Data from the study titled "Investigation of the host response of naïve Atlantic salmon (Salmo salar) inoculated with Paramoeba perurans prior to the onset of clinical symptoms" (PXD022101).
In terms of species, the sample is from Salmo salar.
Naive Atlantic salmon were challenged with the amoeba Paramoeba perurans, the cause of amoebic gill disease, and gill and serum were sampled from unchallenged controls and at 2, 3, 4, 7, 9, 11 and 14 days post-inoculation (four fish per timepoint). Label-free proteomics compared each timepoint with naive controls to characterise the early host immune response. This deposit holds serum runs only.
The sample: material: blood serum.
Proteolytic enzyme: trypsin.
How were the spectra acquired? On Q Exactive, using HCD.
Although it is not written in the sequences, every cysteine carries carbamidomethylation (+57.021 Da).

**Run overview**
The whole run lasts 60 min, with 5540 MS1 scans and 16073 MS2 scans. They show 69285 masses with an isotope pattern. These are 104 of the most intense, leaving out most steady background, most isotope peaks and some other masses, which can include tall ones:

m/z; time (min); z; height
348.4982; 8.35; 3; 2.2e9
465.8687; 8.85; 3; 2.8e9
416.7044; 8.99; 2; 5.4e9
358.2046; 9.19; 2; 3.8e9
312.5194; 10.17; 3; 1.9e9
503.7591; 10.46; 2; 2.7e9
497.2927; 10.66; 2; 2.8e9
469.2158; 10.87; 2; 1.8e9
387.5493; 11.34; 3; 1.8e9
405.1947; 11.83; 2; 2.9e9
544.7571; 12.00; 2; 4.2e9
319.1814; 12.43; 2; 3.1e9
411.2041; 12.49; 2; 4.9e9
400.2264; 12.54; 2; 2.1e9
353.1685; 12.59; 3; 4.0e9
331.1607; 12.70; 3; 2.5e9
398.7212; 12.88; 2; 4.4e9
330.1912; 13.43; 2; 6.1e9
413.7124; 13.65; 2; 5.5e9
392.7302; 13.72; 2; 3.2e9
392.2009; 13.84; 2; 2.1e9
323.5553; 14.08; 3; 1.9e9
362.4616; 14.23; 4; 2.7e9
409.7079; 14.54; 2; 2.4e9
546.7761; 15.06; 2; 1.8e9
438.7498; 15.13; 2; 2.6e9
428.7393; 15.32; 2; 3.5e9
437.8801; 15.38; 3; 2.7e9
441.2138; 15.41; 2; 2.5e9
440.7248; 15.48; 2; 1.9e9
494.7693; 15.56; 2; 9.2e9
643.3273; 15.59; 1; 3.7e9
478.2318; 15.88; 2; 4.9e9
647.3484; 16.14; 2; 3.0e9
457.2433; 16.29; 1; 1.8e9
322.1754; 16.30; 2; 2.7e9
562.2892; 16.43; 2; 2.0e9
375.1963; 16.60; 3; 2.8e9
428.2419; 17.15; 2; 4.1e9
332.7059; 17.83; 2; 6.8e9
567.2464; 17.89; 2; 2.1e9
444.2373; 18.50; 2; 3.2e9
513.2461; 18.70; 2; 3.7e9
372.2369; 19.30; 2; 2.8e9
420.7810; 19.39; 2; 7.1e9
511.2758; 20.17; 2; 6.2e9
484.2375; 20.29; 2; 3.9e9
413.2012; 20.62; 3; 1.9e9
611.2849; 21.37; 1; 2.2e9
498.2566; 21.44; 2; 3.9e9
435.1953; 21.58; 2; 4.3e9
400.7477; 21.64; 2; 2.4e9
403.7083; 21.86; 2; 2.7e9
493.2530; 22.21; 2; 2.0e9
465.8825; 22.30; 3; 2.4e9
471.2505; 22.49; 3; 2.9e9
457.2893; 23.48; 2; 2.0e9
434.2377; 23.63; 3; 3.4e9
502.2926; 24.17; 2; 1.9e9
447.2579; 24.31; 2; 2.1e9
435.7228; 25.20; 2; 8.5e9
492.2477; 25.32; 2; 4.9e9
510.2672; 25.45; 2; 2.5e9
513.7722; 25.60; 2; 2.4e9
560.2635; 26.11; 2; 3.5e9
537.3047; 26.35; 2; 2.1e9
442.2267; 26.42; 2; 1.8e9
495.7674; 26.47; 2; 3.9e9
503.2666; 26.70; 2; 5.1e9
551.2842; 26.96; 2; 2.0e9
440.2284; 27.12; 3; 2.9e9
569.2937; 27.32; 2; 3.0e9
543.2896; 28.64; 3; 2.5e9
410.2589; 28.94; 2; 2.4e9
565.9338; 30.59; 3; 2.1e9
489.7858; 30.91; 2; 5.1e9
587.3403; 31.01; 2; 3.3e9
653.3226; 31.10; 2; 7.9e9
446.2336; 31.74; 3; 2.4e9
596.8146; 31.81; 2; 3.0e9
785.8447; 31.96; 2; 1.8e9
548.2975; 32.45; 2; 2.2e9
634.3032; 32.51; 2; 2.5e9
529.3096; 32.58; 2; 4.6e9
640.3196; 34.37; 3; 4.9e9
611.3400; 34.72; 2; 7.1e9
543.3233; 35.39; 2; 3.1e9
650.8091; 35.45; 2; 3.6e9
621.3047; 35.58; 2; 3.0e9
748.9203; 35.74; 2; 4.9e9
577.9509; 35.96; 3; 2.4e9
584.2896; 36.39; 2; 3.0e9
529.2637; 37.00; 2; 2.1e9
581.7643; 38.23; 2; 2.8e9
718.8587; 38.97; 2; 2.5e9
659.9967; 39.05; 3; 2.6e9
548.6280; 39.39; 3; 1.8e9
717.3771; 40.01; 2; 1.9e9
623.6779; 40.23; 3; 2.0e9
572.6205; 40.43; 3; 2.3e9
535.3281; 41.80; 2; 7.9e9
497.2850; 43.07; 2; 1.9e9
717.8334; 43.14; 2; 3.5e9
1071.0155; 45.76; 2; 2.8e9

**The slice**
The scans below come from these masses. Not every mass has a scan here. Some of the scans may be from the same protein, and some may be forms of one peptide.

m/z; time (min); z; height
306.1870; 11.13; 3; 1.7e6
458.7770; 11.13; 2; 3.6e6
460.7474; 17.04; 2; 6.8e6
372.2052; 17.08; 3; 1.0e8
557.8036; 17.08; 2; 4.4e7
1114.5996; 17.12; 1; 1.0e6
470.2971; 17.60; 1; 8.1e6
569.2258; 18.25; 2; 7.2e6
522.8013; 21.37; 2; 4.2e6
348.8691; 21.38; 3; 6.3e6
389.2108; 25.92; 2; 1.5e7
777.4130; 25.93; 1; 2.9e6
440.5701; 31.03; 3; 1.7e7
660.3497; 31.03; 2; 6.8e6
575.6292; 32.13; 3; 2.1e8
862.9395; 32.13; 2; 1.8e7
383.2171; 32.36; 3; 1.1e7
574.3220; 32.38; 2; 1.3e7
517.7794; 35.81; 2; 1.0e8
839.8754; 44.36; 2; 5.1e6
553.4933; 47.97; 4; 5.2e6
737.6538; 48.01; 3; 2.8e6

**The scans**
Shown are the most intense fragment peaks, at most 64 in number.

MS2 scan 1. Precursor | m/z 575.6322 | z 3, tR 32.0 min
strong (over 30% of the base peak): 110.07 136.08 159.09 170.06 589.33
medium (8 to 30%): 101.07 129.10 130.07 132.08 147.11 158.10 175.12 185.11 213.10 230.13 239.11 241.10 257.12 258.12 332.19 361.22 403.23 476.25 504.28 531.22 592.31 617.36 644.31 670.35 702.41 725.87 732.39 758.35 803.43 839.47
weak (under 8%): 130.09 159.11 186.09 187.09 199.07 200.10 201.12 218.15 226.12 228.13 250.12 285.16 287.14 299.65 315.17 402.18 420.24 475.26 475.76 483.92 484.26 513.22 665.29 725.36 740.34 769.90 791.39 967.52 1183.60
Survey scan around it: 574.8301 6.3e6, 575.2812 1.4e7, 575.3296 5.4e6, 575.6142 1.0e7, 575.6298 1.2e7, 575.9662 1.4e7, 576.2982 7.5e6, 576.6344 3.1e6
First choice: WAQGVSEQHIIDSVR
Confidence in the match: 90%
Other possibilities: none in contention
From: Complement C4 (LOC106573398, A0ABM3EVL7)
Peak identities:
| m/z | ion |
|---|---|
| 175.12 | y1 |
| 361.22 | y3 |
| 476.25 | y4 |
| 589.33 | y5 |
| 702.41 | y6 |
| 839.47 | y7 |
| 420.24 | y7 2+ |
| 967.52 | y8 |
| 1183.60 | y10 |
| 592.31 | y10 2+ |
| 670.35 | y12 2+ |
| 769.90 | y14 2+ |
| 258.12 | b2 |
| 758.35 | b7 |
| 475.26 | y8-H2O 2+ |
| 475.76 | y8-NH3 2+ |
| 725.87 | y13-NH3 2+ |
| 740.34 | b7-H2O |
| 230.13 | a2 |
| 186.09 | int(QG) |
| 200.10 | int(AQ) |
| 257.12 | int(AQG) |
| 285.16 | int(QGV) |
| 101.07 | immonium Q |
| 110.07 | immonium H |
| 159.09 | immonium W |
Another precursor seems to contribute: HTYEINYADLTANAK, charge 3, m/z 575.28; its peaks: y1 147.11, y2 218.15, b2 239.11, y3 332.19, b3 402.18, y4 403.23, y5 504.28, b4 531.22, y6 617.36, b5 644.31, y7 732.39, y8 803.43

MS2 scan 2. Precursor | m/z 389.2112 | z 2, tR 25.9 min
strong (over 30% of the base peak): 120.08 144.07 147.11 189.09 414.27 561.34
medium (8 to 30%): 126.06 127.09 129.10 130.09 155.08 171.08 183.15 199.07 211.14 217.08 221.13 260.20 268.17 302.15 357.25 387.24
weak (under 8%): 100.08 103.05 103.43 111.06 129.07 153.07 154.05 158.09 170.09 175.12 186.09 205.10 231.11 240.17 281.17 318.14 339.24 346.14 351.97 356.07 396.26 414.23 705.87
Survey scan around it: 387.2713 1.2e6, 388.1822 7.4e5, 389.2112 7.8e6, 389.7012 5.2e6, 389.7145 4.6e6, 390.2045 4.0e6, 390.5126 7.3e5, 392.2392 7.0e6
First choice: DTFGPLK
Confidence in the match: 98%
Other possibilities: none in contention
From: Complement C4 (LOC106573398, A0ABM3EVL7)
Peak identities:
| m/z | ion |
|---|---|
| 147.11 | y1 |
| 260.20 | y2 |
| 357.25 | y3 |
| 414.27 | y4 |
| 561.34 | y5 |
| 281.17 | y5 2+ |
| 217.08 | b2 |
| 129.10 | y1-H2O |
| 130.09 | y1-NH3 |
| 339.24 | y3-H2O |
| 396.26 | y4-H2O |
| 199.07 | b2-H2O |
| 346.14 | b3-H2O |
| 189.09 | a2 |
| 127.09 | int(GP-CO) |
| 155.08 | int(GP) |
| 183.15 | int(PL-CO) |
| 205.10 | int(FG) |
| 211.14 | int(PL) |
| 268.17 | int(GPL) |
| 302.15 | int(FGP) |
| 120.08 | immonium F |

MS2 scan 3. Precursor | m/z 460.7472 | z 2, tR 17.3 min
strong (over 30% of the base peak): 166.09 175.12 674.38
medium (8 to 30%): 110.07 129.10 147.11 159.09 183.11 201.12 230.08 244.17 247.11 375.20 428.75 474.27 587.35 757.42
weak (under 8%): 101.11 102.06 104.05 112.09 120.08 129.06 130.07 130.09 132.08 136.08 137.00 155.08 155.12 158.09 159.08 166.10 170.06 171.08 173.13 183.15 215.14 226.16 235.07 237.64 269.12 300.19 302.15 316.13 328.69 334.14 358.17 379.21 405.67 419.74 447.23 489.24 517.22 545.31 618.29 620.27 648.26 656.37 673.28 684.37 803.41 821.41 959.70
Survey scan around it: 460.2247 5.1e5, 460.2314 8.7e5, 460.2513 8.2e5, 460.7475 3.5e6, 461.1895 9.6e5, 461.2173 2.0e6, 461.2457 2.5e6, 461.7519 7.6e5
First choice: VM[+15.9949]SLVAER
Confidence in the match: 99%
Other possibilities: none in contention
From: Complement C4 (LOC106573398, A0ABM3EVL7)
Peak identities:
| m/z | ion |
|---|---|
| 175.12 | y1 |
| 375.20 | y3 |
| 474.27 | y4 |
| 237.64 | y4 2+ |
| 587.35 | y5 |
| 674.38 | y6 |
| 821.41 | y7 |
| 247.11 | b2 |
| 334.14 | b3 |
| 447.23 | b4 |
| 158.09 | y1-NH3 |
| 358.17 | y3-NH3 |
| 656.37 | y6-H2O |
| 328.69 | y6-H2O 2+ |
| 757.42 | y7-CH4SO |
| 803.41 | y7-H2O |
| 183.11 | b2-CH4SO |
| 316.13 | b3-H2O |
| 428.75 | precursor-CH4SO 2+ |
| 300.19 | int(SLV) |
| 102.06 | immonium E |
| 104.05 | immonium M |
| 112.09 | immonium R-NH3 |

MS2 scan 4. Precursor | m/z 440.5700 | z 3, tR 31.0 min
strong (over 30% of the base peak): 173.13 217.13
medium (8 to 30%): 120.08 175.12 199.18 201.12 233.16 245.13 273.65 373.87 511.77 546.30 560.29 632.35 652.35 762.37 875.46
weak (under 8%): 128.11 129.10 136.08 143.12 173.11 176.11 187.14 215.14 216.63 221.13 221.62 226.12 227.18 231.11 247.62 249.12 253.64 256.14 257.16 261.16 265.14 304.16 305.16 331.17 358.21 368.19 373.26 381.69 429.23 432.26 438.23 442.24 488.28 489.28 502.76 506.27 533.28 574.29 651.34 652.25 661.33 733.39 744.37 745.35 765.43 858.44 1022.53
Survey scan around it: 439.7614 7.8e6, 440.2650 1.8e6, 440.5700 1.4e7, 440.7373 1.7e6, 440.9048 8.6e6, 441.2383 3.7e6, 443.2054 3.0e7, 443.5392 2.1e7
First choice: SLPFLTDNKER
Confidence in the match: 99%
Other possibilities: none in contention
From: Complement C4 (LOC106573398, A0ABM3EVL7)
Peak identities:
| m/z | ion |
|---|---|
| 175.12 | y1 |
| 304.16 | y2 |
| 432.26 | y3 |
| 216.63 | y3 2+ |
| 546.30 | y4 |
| 273.65 | y4 2+ |
| 661.33 | y5 |
| 331.17 | y5 2+ |
| 762.37 | y6 |
| 381.69 | y6 2+ |
| 875.46 | y7 |
| 438.23 | y7 2+ |
| 1022.53 | y8 |
| 511.77 | y8 2+ |
| 560.29 | y9 2+ |
| 373.87 | y9 3+ |
| 201.12 | b2 |
| 265.14 | y4-NH3 2+ |
| 744.37 | y6-H2O |
| 745.35 | y6-NH3 |
| 858.44 | y7-NH3 |
| 429.23 | y7-H2O 2+ |
| 502.76 | y8-H2O 2+ |
| 173.13 | a2 |
| 187.14 | int(LT-CO) |
| 215.14 | int(LT) |
| 217.13 | int(PF-CO) |
| 233.16 | int(FL-CO) |
| 245.13 | int(PF) |
| 261.16 | int(FL) |
| 358.21 | int(LPF) |
| 574.29 | int(PFLTD) |
| 120.08 | immonium F |

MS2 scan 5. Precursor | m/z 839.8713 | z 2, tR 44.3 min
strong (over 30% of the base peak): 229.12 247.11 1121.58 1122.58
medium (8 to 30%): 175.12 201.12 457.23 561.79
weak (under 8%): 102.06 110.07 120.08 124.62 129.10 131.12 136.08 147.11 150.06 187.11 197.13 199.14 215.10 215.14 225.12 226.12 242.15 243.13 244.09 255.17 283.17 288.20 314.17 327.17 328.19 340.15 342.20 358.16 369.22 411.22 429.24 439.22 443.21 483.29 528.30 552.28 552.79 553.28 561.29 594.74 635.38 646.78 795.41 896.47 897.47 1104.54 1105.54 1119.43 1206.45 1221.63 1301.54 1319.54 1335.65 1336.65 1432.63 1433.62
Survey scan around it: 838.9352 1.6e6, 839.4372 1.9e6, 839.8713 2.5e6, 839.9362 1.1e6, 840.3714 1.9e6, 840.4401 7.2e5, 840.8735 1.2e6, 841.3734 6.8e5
First choice: LQECCSHGFSLIPM
Confidence in the match: 65%
Other possibilities: something else 35%
From: Complement C4 (LOC106573398, A0ABM3EVL7), if the peptide is right
Peak identities:
| m/z | ion |
|---|---|
| 150.06 | y1 |
| 247.11 | y2 |
| 242.15 | b2 |
| 1119.43 | b9 |
| 1206.45 | b10 |
| 1319.54 | b11 |
| 1432.63 | b12 |
| 225.12 | b2-NH3 |
| 594.74 | b10-H2O 2+ |
| 1301.54 | b11-H2O |
| 102.06 | immonium E |
| 110.07 | immonium H |
| 120.08 | immonium F |

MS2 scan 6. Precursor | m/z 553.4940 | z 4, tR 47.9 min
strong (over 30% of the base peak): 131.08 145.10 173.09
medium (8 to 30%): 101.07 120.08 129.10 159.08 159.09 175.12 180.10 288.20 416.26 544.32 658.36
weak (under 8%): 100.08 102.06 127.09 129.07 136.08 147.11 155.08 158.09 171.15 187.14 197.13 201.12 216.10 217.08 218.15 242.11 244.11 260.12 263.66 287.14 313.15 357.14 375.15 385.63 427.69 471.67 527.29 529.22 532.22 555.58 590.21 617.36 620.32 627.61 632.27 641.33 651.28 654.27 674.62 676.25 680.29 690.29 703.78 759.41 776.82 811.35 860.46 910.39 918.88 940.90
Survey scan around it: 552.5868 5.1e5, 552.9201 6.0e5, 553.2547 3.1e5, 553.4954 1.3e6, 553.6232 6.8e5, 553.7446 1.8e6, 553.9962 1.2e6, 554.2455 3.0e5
First choice: TASATDIEDFFDTTNQQIR with a calcium ion in place of two protons (+37.947 Da) (unlocalised)
Confidence in the match: 90%
Other possibilities: none in contention
From: Complement C4 (LOC106573398, A0ABM3EVL7)
Peak identities:
| m/z | ion |
|---|---|
| 175.12 | y1 |
| 288.20 | y2 |
| 416.26 | y3 |
| 544.32 | y4 |
| 658.36 | y5 |
| 759.41 | y6 |
| 860.46 | y7 |
| 940.90 | y15 2+ |
| 173.09 | b2 |
| 260.12 | b3 |
| 158.09 | y1-NH3 |
| 527.29 | y4-NH3 |
| 641.33 | y5-NH3 |
| 155.08 | b2-H2O |
| 242.11 | b3-H2O |
| 313.15 | b4-H2O |
| 529.22 | b6-H2O |
| 145.10 | a2 |
| 131.08 | int(AS-CO) |
| 159.08 | int(AS) |
| 216.10 | int(TN) |
| 217.08 | int(TD) |
| 375.15 | int(SATD) |
| 101.07 | immonium Q |
| 102.06 | immonium E |
| 120.08 | immonium F |

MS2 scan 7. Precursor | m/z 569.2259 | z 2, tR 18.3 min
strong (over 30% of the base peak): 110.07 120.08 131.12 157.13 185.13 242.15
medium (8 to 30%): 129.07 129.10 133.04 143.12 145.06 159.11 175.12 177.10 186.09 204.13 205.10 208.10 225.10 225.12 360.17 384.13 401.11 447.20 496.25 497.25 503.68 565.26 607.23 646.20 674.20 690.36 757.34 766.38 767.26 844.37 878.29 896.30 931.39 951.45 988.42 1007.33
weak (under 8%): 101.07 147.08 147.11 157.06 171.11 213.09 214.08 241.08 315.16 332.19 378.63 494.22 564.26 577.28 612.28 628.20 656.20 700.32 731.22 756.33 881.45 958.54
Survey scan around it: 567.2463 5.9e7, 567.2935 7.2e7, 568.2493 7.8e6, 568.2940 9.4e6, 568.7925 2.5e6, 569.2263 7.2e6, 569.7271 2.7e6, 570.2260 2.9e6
First choice: LQECCSHGF
Confidence in the match: 99%
Other possibilities: none in contention
From: Complement C4 (LOC106573398, A0ABM3EVL7)
Peak identities:
| m/z | ion |
|---|---|
| 360.17 | y3 |
| 447.20 | y4 |
| 607.23 | y5 |
| 767.26 | y6 |
| 384.13 | y6 2+ |
| 896.30 | y7 |
| 242.15 | b2 |
| 205.10 | y2-H2O |
| 878.29 | y7-H2O |
| 1007.33 | y8-NH3 |
| 503.68 | y8-H2O 2+ |
| 225.12 | b2-NH3 |
| 101.07 | immonium Q |
| 110.07 | immonium H |
| 120.08 | immonium F |
| 133.04 | immonium C(cam) |

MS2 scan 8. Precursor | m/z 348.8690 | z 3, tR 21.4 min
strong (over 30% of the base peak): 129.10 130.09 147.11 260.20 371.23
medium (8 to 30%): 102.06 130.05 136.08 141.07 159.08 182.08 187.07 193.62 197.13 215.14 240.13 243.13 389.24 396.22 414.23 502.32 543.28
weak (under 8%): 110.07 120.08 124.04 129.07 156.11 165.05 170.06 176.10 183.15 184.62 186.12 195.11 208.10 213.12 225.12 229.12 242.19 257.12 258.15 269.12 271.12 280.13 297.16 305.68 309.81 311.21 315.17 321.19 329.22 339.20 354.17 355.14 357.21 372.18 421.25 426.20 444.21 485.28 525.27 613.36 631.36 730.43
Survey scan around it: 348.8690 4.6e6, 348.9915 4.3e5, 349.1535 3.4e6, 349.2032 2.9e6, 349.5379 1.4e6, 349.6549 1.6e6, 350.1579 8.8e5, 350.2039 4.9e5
First choice: GEKVEIELK
Confidence in the match: 99%
Other possibilities: none in contention
From: Complement C4 (LOC106573398, A0ABM3EVL7)
Peak identities:
| m/z | ion |
|---|---|
| 147.11 | y1 |
| 260.20 | y2 |
| 389.24 | y3 |
| 502.32 | y4 |
| 631.36 | y5 |
| 730.43 | y6 |
| 187.07 | b2 |
| 315.17 | b3 |
| 414.23 | b4 |
| 543.28 | b5 |
| 129.10 | y1-H2O |
| 130.09 | y1-NH3 |
| 242.19 | y2-H2O |
| 371.23 | y3-H2O |
| 186.12 | y3-H2O 2+ |
| 613.36 | y5-H2O |
| 421.25 | y7-NH3 2+ |
| 297.16 | b3-H2O |
| 396.22 | b4-H2O |
| 525.27 | b5-H2O |
| 159.08 | a2 |
| 215.14 | int(EI-CO) |
| 225.12 | int(EI-H2O) |
| 229.12 | int(VE) |
| 240.13 | int(EK-H2O) |
| 243.13 | int(EI) |
| 258.15 | int(EK) |
| 339.20 | int(EKV-H2O) |
| 354.17 | int(EIE-H2O) |
| 357.21 | int(EKV) |
| 372.18 | int(EIE) |
| 102.06 | immonium E |

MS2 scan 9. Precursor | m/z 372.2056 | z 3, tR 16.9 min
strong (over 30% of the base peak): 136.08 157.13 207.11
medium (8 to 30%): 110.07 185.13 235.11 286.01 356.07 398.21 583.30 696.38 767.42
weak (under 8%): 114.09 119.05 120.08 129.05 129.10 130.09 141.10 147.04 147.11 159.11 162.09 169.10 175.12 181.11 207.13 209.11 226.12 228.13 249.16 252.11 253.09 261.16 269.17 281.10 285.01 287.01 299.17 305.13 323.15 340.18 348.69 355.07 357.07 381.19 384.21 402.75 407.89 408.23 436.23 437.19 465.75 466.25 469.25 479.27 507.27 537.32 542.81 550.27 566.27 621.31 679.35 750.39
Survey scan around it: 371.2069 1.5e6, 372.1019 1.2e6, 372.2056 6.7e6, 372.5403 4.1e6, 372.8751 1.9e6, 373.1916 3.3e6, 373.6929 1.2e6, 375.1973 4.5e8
First choice: AIYALNAHNK
Confidence in the match: 99%
Other possibilities: none in contention
From: Complement C4 (LOC106573398, A0ABM3EVL7)
Peak identities:
| m/z | ion |
|---|---|
| 147.11 | y1 |
| 261.16 | y2 |
| 398.21 | y3 |
| 469.25 | y4 |
| 583.30 | y5 |
| 696.38 | y6 |
| 348.69 | y6 2+ |
| 767.42 | y7 |
| 384.21 | y7 2+ |
| 465.75 | y8 2+ |
| 185.13 | b2 |
| 129.10 | y1-H2O |
| 130.09 | y1-NH3 |
| 381.19 | y3-NH3 |
| 566.27 | y5-NH3 |
| 679.35 | y6-NH3 |
| 340.18 | y6-NH3 2+ |
| 750.39 | y7-NH3 |
| 157.13 | a2 |
| 181.11 | int(AH-CO) |
| 207.11 | int(YA-CO) |
| 209.11 | int(AH) |
| 228.13 | int(LN) |
| 235.11 | int(YA) |
| 252.11 | int(HN) |
| 299.17 | int(ALN) |
| 323.15 | int(NAH) |
| 436.23 | int(LNAH) |
| 437.19 | int(NAHN) |
| 110.07 | immonium H |
| 136.08 | immonium Y |

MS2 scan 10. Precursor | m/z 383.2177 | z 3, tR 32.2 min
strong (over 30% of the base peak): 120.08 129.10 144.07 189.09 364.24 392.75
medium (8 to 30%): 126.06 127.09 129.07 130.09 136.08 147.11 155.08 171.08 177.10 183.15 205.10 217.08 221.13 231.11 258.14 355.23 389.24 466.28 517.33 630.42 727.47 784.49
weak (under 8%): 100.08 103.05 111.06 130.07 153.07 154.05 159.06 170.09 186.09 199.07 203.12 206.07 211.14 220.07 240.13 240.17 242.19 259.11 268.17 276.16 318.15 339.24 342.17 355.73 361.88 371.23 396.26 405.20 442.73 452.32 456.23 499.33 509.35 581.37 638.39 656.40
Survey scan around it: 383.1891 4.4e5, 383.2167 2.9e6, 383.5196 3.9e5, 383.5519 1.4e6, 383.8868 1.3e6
Against scan 2, the neutral mass is about 370.22 Da heavier. Shared peaks include scan 2's b2 and y1. Moved by the same mass, divided by the ion's charge: that scan's y2 to 630.42 (y5 here), y3 to 727.47 (y6 here), y4 to 784.49 (y7 here), y5 2+ to 466.28 (y8 2+ here).
First choice: DTFGPLKLEK
Confidence in the match: 99%
Other possibilities: none in contention
From: Complement C4 (LOC106573398, A0ABM3EVL7)
Peak identities:
| m/z | ion |
|---|---|
| 147.11 | y1 |
| 276.16 | y2 |
| 389.24 | y3 |
| 517.33 | y4 |
| 630.42 | y5 |
| 727.47 | y6 |
| 364.24 | y6 2+ |
| 784.49 | y7 |
| 392.75 | y7 2+ |
| 466.28 | y8 2+ |
| 217.08 | b2 |
| 129.10 | y1-H2O |
| 130.09 | y1-NH3 |
| 258.14 | y2-H2O |
| 130.07 | y2-NH3 2+ |
| 371.23 | y3-H2O |
| 499.33 | y4-H2O |
| 355.23 | y6-H2O 2+ |
| 199.07 | b2-H2O |
| 189.09 | a2 |
| 127.09 | int(GP-CO) |
| 155.08 | int(GP) |
| 177.10 | int(FG-CO) |
| 183.15 | int(PL-CO) |
| 205.10 | int(FG) |
| 211.14 | int(PL) |
| 242.19 | int(LK) |
| 268.17 | int(GPL) |
| 339.24 | int(PLK) |
| 396.26 | int(GPLK) |
| 452.32 | int(PLKL) |
| 581.37 | int(PLKLE) |
| 120.08 | immonium F |

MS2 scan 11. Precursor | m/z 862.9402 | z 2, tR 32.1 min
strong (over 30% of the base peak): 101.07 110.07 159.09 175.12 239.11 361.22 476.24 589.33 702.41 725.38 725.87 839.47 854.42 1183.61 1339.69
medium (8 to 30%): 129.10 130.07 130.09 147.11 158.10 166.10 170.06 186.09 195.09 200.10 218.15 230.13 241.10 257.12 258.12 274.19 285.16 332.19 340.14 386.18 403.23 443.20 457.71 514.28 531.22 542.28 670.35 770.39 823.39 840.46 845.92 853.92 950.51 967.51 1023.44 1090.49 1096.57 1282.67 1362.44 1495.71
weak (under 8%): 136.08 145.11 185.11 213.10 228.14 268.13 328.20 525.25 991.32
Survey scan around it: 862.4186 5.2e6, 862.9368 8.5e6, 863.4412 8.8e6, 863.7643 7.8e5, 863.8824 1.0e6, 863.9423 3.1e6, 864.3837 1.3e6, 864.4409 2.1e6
Same neutral mass as scan 1, at another charge and at about the same time. The peaks in common include scan 1's y1, y3, y4, y5, y6, y7, y10 and y12 2+.
First choice: WAQGVSEQHIIDSVR
Confidence in the match: 99%
Other possibilities: none in contention
From: Complement C4 (LOC106573398, A0ABM3EVL7)
Peak identities:
| m/z | ion |
|---|---|
| 175.12 | y1 |
| 274.19 | y2 |
| 361.22 | y3 |
| 476.24 | y4 |
| 589.33 | y5 |
| 702.41 | y6 |
| 839.47 | y7 |
| 1096.57 | y9 |
| 1183.61 | y10 |
| 1282.67 | y11 |
| 1339.69 | y12 |
| 670.35 | y12 2+ |
| 258.12 | b2 |
| 386.18 | b3 |
| 443.20 | b4 |
| 542.28 | b5 |
| 158.10 | y1-NH3 |
| 950.51 | y8-NH3 |
| 725.38 | y13-H2O 2+ |
| 725.87 | y13-NH3 2+ |
| 525.25 | b5-NH3 |
| 230.13 | a2 |
| 514.28 | a5 |
| 854.42 | precursor-NH3 2+ |
| 186.09 | int(QG) |
| 200.10 | int(AQ) |
| 257.12 | int(AQG) |
| 285.16 | int(QGV) |
| 101.07 | immonium Q |
| 110.07 | immonium H |
| 159.09 | immonium W |

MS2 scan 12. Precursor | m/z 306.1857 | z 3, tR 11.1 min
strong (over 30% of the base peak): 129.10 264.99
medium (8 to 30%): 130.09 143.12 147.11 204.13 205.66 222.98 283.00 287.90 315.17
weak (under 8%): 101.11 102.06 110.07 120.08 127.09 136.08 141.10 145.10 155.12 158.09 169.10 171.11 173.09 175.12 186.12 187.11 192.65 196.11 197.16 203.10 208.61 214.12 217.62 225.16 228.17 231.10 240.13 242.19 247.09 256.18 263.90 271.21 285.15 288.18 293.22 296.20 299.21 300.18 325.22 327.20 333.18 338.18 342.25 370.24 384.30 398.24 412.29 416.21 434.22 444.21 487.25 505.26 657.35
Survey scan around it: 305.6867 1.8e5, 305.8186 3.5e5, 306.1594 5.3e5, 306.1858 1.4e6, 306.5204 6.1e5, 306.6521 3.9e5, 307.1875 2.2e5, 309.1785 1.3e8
First choice: LKGLATEGK
Confidence in the match: 99%
Other possibilities: none in contention
From: Complement C4 (LOC106573398, A0ABM3EVL7)
Peak identities:
| m/z | ion |
|---|---|
| 147.11 | y1 |
| 204.13 | y2 |
| 333.18 | y3 |
| 434.22 | y4 |
| 217.62 | y4 2+ |
| 505.26 | y5 |
| 242.19 | b2 |
| 299.21 | b3 |
| 412.29 | b4 |
| 129.10 | y1-H2O |
| 130.09 | y1-NH3 |
| 186.12 | y2-H2O |
| 187.11 | y2-NH3 |
| 315.17 | y3-H2O |
| 158.09 | y3-H2O 2+ |
| 416.21 | y4-H2O |
| 208.61 | y4-H2O 2+ |
| 487.25 | y5-H2O |
| 657.35 | y7-H2O |
| 225.16 | b2-NH3 |
| 141.10 | b3-H2O 2+ |
| 271.21 | a3 |
| 384.30 | a4 |
| 300.18 | precursor-H2O 3+ |
| 370.24 | int(KGLA) |
| 101.11 | immonium K |
| 102.06 | immonium E |

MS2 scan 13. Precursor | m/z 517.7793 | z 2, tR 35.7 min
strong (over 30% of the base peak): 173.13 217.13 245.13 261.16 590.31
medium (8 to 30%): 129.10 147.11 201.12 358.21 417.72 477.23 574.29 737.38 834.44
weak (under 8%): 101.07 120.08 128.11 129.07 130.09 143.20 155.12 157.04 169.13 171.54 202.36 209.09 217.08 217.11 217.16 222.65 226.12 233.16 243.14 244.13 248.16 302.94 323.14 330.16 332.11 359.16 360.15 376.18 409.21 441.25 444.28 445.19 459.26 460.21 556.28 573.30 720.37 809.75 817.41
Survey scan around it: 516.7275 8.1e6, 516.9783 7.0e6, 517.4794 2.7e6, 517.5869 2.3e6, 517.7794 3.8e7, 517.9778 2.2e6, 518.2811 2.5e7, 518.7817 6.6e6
Against scan 4, the neutral mass is about 285.14 Da lighter. Recurring here: scan 4's b2. Shifted by that mass: scan 4's y3 to 147.11 (y1 here), y4 to 261.16 (y2 here), y5 to 376.18 (y3 here), y6 to 477.23 (y4 here), y7 to 590.31 (y5 here).
First choice: SLPFLTDNK
Confidence in the match: 99%
Other possibilities: none in contention
From: Complement C4 (LOC106573398, A0ABM3EVL7)
Peak identities:
| m/z | ion |
|---|---|
| 147.11 | y1 |
| 261.16 | y2 |
| 376.18 | y3 |
| 477.23 | y4 |
| 590.31 | y5 |
| 737.38 | y6 |
| 834.44 | y7 |
| 417.72 | y7 2+ |
| 201.12 | b2 |
| 129.10 | y1-H2O |
| 130.09 | y1-NH3 |
| 243.14 | y2-H2O |
| 244.13 | y2-NH3 |
| 359.16 | y3-NH3 |
| 460.21 | y4-NH3 |
| 817.41 | y7-NH3 |
| 173.13 | a2 |
| 217.08 | int(TD) |
| 217.13 | int(PF-CO) |
| 245.13 | int(PF) |
| 330.16 | int(LTD) |
| 358.21 | int(LPF) |
| 459.26 | int(PFLT) |
| 574.29 | int(PFLTD) |
| 120.08 | immonium F |

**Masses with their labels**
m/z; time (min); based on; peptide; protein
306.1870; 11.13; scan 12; LKGLATEGK; Complement C4 (A0ABM3EVL7)
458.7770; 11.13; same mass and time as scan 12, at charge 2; LKGLATEGK; Complement C4 (A0ABM3EVL7)
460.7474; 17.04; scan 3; VM[+15.9949]SLVAER; Complement C4 (A0ABM3EVL7)
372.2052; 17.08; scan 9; AIYALNAHNK; Complement C4 (A0ABM3EVL7)
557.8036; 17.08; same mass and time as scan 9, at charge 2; AIYALNAHNK; Complement C4 (A0ABM3EVL7)
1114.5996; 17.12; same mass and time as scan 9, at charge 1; AIYALNAHNK; Complement C4 (A0ABM3EVL7)
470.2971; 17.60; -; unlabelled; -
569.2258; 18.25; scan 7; LQECCSHGF; Complement C4 (A0ABM3EVL7)
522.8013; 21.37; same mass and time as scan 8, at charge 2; GEKVEIELK; Complement C4 (A0ABM3EVL7)
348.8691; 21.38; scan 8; GEKVEIELK; Complement C4 (A0ABM3EVL7)
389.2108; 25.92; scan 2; DTFGPLK; Complement C4 (A0ABM3EVL7)
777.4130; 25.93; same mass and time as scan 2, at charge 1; DTFGPLK; Complement C4 (A0ABM3EVL7)
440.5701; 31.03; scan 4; SLPFLTDNKER; Complement C4 (A0ABM3EVL7)
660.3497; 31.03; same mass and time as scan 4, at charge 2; SLPFLTDNKER; Complement C4 (A0ABM3EVL7)
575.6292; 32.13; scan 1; WAQGVSEQHIIDSVR; Complement C4 (A0ABM3EVL7)
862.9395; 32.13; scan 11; WAQGVSEQHIIDSVR; Complement C4 (A0ABM3EVL7)
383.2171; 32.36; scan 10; DTFGPLKLEK; Complement C4 (A0ABM3EVL7)
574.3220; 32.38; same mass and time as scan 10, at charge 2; DTFGPLKLEK; Complement C4 (A0ABM3EVL7)
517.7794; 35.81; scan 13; SLPFLTDNK; Complement C4 (A0ABM3EVL7)
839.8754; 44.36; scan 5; LQECCSHGFSLIPM (uncertain); Complement C4 (A0ABM3EVL7), if the peptide is right
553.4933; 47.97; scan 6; TASATDIEDFFDTTNQQIR, carrying a calcium ion in place of two protons (+37.947 Da) at an undetermined site; Complement C4 (A0ABM3EVL7)
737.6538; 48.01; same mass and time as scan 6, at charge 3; TASATDIEDFFDTTNQQIR + a calcium ion in place of two protons (+37.947 Da) (site open); Complement C4 (A0ABM3EVL7)

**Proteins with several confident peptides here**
- Scans 1, 2, 3, 4, 6, 7, 8, 9, 10, 11, 12 and 13: 11 peptides of Complement C4 (LOC106573398, A0ABM3EVL7). These scans cover residues 589-598, 679-687, 742-760, 1074-1081, 1092-1106, 1153-1163, 1214-1222, 1336-1344 and 1581-1590 of its 1724 residues. Scan 5 may belong here too.